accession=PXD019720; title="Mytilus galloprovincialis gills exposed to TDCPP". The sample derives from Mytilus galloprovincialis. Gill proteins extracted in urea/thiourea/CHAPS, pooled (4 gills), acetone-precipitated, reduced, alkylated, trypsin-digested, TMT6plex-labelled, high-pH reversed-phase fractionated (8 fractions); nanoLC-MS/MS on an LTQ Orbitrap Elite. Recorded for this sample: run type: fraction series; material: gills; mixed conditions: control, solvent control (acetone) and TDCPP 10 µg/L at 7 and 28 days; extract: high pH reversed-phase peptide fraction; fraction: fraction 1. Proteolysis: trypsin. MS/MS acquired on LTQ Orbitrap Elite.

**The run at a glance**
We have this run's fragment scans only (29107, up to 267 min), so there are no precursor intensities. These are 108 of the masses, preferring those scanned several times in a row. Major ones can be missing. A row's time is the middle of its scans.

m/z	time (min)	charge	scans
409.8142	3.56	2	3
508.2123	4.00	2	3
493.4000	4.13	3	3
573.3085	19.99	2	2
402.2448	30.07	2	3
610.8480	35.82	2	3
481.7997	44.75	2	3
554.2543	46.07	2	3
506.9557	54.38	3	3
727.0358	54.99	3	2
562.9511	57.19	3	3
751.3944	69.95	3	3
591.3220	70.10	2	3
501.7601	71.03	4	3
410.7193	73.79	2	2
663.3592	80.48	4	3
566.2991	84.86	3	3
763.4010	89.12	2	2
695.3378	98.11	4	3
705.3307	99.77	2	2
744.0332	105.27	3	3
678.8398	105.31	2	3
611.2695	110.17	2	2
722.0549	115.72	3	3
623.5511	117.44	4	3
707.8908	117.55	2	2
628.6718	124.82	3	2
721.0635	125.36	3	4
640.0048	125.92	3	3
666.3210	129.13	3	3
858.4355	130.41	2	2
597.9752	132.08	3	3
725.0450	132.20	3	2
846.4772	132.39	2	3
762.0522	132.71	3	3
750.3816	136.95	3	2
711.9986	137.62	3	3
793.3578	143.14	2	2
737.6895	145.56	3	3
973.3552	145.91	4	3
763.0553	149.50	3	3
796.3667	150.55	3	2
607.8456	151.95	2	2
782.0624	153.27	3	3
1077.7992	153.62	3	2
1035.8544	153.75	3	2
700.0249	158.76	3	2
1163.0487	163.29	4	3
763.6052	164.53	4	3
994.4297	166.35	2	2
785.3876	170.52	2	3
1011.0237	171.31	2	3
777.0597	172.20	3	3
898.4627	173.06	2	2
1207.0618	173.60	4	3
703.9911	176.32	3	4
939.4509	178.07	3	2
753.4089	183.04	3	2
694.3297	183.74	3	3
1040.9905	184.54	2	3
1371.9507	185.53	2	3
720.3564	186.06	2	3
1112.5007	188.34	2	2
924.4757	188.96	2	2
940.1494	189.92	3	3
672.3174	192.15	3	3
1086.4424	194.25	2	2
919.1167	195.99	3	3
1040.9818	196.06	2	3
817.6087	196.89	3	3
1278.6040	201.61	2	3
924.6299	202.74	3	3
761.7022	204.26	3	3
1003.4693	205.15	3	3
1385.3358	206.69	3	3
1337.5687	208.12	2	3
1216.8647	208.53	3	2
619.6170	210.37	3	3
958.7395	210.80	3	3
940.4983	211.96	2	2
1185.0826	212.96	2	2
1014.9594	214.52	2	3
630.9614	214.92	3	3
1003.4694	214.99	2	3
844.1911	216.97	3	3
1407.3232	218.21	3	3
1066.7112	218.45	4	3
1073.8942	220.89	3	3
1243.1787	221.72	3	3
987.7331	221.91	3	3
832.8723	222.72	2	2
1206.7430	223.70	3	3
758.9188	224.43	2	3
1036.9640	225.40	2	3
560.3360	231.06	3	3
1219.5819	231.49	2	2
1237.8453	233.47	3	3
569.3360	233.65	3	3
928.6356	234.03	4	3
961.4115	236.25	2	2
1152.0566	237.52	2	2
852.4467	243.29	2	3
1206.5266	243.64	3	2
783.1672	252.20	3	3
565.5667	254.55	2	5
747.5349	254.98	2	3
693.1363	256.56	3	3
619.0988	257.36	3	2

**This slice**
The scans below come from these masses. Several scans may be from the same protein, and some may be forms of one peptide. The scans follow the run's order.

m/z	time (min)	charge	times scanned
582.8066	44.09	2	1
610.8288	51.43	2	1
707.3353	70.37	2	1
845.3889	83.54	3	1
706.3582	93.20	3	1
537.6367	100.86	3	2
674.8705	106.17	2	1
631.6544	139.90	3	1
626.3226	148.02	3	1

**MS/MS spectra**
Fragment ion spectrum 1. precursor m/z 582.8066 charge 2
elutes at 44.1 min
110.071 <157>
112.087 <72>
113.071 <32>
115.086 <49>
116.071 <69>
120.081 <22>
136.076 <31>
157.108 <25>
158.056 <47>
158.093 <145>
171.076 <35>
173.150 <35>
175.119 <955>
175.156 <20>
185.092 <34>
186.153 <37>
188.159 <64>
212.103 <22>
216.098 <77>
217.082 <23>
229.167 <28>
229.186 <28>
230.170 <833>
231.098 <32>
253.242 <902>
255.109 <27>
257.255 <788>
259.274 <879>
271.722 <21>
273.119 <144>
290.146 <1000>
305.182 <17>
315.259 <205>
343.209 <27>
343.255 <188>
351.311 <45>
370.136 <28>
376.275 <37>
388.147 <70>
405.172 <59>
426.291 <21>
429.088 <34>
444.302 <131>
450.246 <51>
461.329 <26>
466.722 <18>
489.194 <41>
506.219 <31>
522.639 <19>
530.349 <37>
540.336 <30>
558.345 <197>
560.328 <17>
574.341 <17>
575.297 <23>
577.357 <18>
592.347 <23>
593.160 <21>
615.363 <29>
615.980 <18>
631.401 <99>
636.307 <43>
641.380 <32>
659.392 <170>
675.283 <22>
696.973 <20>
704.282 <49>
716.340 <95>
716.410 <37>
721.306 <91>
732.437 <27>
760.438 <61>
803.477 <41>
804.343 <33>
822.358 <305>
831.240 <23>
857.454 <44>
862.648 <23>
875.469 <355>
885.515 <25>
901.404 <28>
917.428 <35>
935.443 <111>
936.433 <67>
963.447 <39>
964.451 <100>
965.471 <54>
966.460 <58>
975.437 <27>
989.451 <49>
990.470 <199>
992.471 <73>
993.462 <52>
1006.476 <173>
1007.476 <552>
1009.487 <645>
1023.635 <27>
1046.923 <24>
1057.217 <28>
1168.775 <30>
Sequence: [TMT6plex]-LTNTTDDR
Confidence: 0.99
Protein: U-box domain-containing protein (MGAL_10B000890, A0A8B6HT28)
Peak labels:
290.146	y2
175.119	y1
230.170	whole tag
875.469	b6
822.358	y7
315.259	a1
558.345	b3
343.255	b1
659.392	b4
158.093	y1-NH3
273.119	y2-NH3
444.302	b2
631.401	a4
721.306	y6
112.087	R-NH3 immonium
388.147	y3-NH3
760.438	b5
405.172	y3
704.282	y6-NH3
857.454	b6-H2O
489.194	y4-NH3
530.349	a3
804.343	y7-H2O
641.380	b4-H2O
506.219	y4
540.336	b3-H2O
157.108	y1-H2O
426.291	b2-H2O

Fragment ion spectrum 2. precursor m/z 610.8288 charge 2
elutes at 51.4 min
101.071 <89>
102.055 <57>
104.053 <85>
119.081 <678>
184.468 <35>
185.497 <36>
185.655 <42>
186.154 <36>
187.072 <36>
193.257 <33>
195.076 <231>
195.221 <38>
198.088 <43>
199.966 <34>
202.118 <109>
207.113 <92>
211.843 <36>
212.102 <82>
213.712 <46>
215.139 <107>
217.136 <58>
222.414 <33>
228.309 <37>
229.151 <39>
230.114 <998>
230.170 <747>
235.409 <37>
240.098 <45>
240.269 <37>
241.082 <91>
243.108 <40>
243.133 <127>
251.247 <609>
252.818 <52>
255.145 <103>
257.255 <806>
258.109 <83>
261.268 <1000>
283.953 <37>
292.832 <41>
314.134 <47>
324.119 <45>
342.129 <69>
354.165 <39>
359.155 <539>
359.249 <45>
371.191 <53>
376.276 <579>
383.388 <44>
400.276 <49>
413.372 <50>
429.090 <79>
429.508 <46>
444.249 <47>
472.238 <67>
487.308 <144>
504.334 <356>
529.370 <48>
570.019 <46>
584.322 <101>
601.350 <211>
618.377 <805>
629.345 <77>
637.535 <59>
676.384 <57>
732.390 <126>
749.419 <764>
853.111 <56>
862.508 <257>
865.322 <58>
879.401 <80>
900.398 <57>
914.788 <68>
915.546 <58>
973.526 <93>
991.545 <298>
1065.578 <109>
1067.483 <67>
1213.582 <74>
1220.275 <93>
Sequence: TQELMNQK[TMT6plex]
Confidence: 0.99
Protein: TLDc domain-containing protein (MGAL_10B090142, A0A8B6D4H3)
Peak labels:
230.114	b2
618.377	y3
749.419	y4
230.170	whole tag
376.276	y1
359.155	b3
504.334	y2
991.545	y6
862.508	y5
601.350	y3-NH3
487.308	y2-NH3
243.133	internal-EL
732.390	y4-NH3
202.118	a2
215.139	internal-EL-CO
973.526	y6-H2O
101.071	Q immonium
104.053	M immonium
258.109	internal-QE
212.102	b2-H2O
342.129	b3-NH3
472.238	b4
102.055	E immonium
371.191	internal-QEL
359.249	y1-NH3
240.098	internal-QE-H2O
243.108	internal-NQ

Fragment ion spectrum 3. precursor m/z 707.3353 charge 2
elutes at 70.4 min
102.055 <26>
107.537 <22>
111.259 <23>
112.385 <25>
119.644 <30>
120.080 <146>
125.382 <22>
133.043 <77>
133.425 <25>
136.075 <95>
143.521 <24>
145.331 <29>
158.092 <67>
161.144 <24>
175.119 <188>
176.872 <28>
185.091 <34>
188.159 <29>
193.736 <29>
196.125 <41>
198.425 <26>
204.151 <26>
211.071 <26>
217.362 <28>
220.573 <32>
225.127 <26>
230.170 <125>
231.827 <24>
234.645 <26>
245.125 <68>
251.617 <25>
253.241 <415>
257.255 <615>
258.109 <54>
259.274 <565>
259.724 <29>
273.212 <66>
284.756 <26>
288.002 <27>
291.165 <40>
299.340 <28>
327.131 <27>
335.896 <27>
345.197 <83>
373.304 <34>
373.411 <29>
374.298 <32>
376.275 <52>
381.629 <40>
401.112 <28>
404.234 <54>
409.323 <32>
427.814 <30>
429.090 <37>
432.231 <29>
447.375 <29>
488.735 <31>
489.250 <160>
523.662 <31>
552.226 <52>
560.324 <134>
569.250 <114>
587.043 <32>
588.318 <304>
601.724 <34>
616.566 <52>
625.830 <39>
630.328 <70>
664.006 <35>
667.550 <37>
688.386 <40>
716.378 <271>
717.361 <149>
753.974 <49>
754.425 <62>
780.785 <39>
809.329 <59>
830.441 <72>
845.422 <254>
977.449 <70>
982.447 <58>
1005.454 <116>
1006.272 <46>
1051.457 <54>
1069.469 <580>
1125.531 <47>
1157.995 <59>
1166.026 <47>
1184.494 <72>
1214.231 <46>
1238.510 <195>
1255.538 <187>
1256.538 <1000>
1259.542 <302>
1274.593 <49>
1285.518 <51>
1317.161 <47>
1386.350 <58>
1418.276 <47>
Sequence: [TMT6plex]-DSGVQEC[Carbamidomethyl]FSR
Confidence: 0.99
Protein: Guanine nucleotide-binding protein G(i) subunit alpha (MGAL_10B063956, A0A8B6F3L5)
Peak labels:
1069.469	y9
588.318	b4
716.378	b5
845.422	b6
175.119	y1
489.250	b3
120.080	F immonium
560.324	a4
230.170	whole tag
1005.454	b7
569.250	y4
345.197	b1
133.043	C(cam) immonium
977.449	a7
245.125	y2-NH3
158.092	y1-NH3
809.329	y6-NH3
982.447	y8
1051.457	y9-H2O
404.234	a2
552.226	y4-NH3
688.386	a5
432.231	b2
102.055	E immonium

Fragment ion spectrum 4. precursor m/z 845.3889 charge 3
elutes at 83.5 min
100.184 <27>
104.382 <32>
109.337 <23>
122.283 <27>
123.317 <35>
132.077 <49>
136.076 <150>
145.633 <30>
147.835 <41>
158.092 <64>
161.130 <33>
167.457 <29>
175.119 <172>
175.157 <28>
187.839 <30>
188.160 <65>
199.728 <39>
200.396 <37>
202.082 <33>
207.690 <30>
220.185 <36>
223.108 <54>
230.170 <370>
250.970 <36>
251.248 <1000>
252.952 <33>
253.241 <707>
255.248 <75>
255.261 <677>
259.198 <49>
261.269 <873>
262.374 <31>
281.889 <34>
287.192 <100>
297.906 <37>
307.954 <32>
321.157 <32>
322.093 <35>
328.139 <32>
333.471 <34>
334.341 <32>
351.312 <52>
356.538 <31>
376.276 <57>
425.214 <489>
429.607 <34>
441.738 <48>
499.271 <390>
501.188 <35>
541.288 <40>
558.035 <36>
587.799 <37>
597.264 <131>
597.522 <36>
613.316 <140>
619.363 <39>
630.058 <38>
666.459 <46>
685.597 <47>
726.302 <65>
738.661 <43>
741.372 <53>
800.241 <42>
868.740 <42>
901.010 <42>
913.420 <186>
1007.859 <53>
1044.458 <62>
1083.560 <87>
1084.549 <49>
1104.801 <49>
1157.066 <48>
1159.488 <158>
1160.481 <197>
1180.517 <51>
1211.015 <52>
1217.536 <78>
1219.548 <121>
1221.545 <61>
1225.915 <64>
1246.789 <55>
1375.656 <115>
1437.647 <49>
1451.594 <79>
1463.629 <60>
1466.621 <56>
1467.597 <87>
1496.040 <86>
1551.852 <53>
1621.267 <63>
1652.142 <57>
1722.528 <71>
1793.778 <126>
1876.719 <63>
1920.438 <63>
Sequence: [TMT6plex]-GPDNQGDMDYEK[TMT6plex]EGDSYR
Confidence: 0.99
Protein: U-box domain-containing protein (MGAL_10B000890, A0A8B6HT28)
Peak labels:
425.214	y3
499.271	b3
230.170	whole tag
913.420	b7
175.119	y1
1159.488	b9
136.076	Y immonium
613.316	b4
597.264	y5
1793.778	y13
1375.656	y9
287.192	b1
1083.560	y7
1451.594	b11
726.302	y6
158.092	y1-NH3
1044.458	b8
741.372	b5
1180.517	b17 2+
259.198	a1
321.157	y2-NH3

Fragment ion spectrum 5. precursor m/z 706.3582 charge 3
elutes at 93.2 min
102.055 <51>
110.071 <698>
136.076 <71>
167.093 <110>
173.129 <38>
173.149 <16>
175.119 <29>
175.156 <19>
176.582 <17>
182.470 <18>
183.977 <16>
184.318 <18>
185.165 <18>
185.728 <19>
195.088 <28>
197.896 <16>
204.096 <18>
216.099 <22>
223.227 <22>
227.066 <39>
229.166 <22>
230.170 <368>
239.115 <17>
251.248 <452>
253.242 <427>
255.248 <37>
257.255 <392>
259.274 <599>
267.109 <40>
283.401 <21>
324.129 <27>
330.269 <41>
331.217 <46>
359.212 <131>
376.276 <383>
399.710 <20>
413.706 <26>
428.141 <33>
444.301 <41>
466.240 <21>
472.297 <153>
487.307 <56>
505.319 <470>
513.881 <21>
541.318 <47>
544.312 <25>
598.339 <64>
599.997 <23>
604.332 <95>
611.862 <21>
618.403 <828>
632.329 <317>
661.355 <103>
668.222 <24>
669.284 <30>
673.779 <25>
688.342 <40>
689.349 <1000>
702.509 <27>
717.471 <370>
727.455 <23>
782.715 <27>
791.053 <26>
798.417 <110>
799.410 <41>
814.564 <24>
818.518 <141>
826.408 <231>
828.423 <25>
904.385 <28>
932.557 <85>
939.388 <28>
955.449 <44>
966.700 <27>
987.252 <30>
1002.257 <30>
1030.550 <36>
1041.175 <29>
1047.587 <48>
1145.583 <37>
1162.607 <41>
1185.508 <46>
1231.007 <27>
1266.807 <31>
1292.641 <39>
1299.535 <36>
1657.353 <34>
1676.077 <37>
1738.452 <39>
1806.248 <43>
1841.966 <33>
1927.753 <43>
Sequence: [TMT6plex]-ELC[Carbamidomethyl]GHEDDNTVLEK[TMT6plex]
Confidence: 0.99
Protein: U-box domain-containing protein (MGAL_10B000890, A0A8B6HT28)
Peak labels:
689.349	b4
618.403	y3
110.071	H immonium
505.319	y2
376.276	y1
717.471	y4
230.170	whole tag
632.329	b3
826.408	b5
472.297	b2
818.518	y5
359.212	b1
167.093	internal-GH-CO
798.417	a5
661.355	a4
604.332	a3
932.557	y6
487.307	y2-H2O
102.055	E immonium
1047.587	y7
1185.508	b8
331.217	a1
955.449	b6
1162.607	y8
444.301	a2
267.109	internal-HE
1145.583	y8-NH3
1299.535	b9
195.088	internal-GH
324.129	internal-GHE
413.706	b5 2+
216.099	internal-NT
239.115	internal-HE-CO

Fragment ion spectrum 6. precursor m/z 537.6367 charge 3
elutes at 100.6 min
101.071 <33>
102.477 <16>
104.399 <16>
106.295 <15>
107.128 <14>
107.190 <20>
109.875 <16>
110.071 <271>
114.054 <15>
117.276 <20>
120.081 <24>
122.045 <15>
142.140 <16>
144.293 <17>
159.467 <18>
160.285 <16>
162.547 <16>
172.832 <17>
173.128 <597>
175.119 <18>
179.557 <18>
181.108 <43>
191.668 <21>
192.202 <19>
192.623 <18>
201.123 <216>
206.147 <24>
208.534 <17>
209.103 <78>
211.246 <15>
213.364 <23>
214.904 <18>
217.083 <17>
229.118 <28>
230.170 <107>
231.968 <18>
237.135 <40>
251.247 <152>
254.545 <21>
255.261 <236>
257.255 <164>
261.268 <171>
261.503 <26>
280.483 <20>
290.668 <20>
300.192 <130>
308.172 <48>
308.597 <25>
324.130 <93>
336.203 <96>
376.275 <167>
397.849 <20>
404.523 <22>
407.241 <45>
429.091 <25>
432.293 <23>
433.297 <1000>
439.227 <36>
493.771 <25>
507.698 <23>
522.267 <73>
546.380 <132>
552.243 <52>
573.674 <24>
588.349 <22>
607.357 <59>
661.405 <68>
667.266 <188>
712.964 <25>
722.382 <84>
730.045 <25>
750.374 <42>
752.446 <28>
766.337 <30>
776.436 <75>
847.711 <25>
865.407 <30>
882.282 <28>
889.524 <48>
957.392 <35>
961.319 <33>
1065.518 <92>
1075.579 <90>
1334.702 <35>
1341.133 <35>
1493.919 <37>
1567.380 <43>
Sequence: TVVVHADIDDLGK[TMT6plex]
Confidence: 0.99
Protein: superoxide dismutase (MGAL_10B067307, A0A8B6HN15)
Peak labels:
433.297	y2
173.128	a2
110.071	H immonium
201.123	b2
376.275	y1
546.380	y3
300.192	b3
230.170	whole tag
336.203	internal-VVH
324.130	internal-HAD
1065.518	b10
1075.579	y8
722.382	b7
209.103	internal-HA
776.436	y5
661.405	y4
607.357	b6
889.524	y6
308.172	internal-VHA
407.241	internal-VVHA
181.108	internal-HA-CO
237.135	internal-VH
229.118	internal-DI
493.771	y7-H2O 2+

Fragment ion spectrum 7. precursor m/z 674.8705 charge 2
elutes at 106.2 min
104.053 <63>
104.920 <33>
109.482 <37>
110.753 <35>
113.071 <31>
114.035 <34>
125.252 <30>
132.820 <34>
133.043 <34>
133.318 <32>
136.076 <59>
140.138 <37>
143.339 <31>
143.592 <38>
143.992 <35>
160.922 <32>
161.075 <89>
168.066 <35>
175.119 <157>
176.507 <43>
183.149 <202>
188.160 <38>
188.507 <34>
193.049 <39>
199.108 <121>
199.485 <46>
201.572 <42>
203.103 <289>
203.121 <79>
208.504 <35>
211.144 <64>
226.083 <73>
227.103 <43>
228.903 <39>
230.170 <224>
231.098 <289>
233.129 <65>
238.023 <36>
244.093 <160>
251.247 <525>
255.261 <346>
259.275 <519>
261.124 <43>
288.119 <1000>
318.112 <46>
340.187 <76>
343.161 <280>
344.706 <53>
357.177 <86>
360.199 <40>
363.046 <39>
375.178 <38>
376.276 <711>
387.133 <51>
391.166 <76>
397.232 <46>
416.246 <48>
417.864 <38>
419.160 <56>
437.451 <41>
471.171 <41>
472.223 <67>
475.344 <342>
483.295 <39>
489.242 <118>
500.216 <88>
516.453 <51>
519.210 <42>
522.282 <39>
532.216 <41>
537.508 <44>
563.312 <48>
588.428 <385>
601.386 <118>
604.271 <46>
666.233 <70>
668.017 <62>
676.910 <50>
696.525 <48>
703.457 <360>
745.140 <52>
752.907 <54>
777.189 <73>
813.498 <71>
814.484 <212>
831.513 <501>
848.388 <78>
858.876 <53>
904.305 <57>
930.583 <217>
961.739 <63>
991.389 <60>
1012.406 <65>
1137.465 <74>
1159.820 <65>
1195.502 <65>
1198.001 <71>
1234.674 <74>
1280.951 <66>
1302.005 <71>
Sequence: TEGMVQDLVK[TMT6plex]
Confidence: 0.99
Protein: U-box domain-containing protein (MGAL_10B000890, A0A8B6HT28)
Peak labels:
288.119	b3
376.276	y1
831.513	y5
588.428	y3
703.457	y4
475.344	y2
203.103	a2
231.098	b2
343.161	internal-VQD
230.170	whole tag
930.583	y6
814.484	y5-NH3
244.093	internal-QD
500.216	b5-H2O
357.177	internal-QDL
391.166	a4
813.498	y5-H2O
104.053	M immonium
419.160	b4
318.112	internal-EGM

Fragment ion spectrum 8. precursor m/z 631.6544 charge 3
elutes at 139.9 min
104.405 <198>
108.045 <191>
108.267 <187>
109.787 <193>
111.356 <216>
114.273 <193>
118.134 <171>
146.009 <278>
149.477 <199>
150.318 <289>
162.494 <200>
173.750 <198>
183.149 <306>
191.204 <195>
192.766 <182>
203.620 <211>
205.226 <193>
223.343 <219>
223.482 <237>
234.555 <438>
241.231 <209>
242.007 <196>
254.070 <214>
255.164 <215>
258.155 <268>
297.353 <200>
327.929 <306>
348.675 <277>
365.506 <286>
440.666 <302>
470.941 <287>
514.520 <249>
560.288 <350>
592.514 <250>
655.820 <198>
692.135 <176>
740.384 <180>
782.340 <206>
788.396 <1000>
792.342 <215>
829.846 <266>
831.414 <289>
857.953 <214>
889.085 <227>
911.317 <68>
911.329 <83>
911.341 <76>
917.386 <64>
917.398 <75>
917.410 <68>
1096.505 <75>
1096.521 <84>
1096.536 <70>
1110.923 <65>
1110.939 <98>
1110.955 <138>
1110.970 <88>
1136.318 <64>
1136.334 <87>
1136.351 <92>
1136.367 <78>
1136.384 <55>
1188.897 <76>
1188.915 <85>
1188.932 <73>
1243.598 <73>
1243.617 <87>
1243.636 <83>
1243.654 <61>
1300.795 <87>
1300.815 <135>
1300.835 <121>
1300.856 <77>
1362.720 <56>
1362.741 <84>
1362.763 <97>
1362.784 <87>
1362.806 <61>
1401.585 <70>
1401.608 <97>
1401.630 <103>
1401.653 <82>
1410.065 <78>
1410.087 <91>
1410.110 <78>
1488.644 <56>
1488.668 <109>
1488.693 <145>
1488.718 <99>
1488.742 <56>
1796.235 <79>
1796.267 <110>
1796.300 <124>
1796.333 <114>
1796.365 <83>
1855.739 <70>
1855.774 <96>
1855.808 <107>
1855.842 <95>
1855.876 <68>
Sequence: [TMT6plex]-DQSLDPLIM[Oxidation]ETETR
Confidence: 0.85
Protein: Rootletin (MGAL_10B045041, A0A8B6DSH5)
Peak labels:
788.396	b5
560.288	b3
258.155	y2-H2O
782.340	y6
1488.742	b11

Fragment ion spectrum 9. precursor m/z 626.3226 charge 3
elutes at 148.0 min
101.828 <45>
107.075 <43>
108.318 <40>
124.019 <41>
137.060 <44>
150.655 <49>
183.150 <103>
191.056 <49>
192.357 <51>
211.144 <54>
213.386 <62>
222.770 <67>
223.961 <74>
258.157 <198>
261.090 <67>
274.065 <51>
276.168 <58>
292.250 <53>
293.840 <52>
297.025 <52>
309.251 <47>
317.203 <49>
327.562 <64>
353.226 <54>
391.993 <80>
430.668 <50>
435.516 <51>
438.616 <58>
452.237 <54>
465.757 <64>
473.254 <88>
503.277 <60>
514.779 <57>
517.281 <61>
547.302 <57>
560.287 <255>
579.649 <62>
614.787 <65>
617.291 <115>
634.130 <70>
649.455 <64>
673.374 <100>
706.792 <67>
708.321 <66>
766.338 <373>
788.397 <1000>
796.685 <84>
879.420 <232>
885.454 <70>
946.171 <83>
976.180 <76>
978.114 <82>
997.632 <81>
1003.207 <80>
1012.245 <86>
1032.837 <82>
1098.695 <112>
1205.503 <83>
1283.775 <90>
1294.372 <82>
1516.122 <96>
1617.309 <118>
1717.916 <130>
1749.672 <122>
Relative to scan 8, this peptide measures about 16.00 Da lighter. Recurring here: scan 8's b3 and b5. Moved by the same mass: scan 8's y6 to 766.338.
Sequence: [TMT6plex]-DQSLDPLIMETETR
Confidence: 0.99
Protein: Rootletin (MGAL_10B045041, A0A8B6DSH5)
Peak labels:
788.397	b5
766.338	y6
560.287	b3
879.420	y7
258.157	y2-H2O
617.291	y5-H2O
183.150	internal-PL-CO
673.374	b4
473.254	b2
885.454	b6
261.090	internal-ME
276.168	y2
211.144	internal-PL
317.203	a1

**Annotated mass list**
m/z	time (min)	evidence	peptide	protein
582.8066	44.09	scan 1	[TMT6plex]-LTNTTDDR	U-box domain-containing protein (A0A8B6HT28)
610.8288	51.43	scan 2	TQELMNQK[TMT6plex]	TLDc domain-containing protein (A0A8B6D4H3)
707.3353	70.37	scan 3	[TMT6plex]-DSGVQEC[Carbamidomethyl]FSR	Guanine nucleotide-binding protein G(i) subunit alpha (A0A8B6F3L5)
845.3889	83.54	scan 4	[TMT6plex]-GPDNQGDMDYEK[TMT6plex]EGDSYR	U-box domain-containing protein (A0A8B6HT28)
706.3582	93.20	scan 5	[TMT6plex]-ELC[Carbamidomethyl]GHEDDNTVLEK[TMT6plex]	U-box domain-containing protein (A0A8B6HT28)
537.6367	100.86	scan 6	TVVVHADIDDLGK[TMT6plex]	superoxide dismutase (A0A8B6HN15)
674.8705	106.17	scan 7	TEGMVQDLVK[TMT6plex]	U-box domain-containing protein (A0A8B6HT28)
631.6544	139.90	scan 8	[TMT6plex]-DQSLDPLIM[Oxidation]ETETR	Rootletin (A0A8B6DSH5)
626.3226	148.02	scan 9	[TMT6plex]-DQSLDPLIMETETR	Rootletin (A0A8B6DSH5)

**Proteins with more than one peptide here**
- Scans 1, 4, 5 and 7: 4 peptides of U-box domain-containing protein (MGAL_10B000890, A0A8B6HT28). These scans cover residues 236-249, 302-319, 692-701 and 951-958 of its 1065 residues.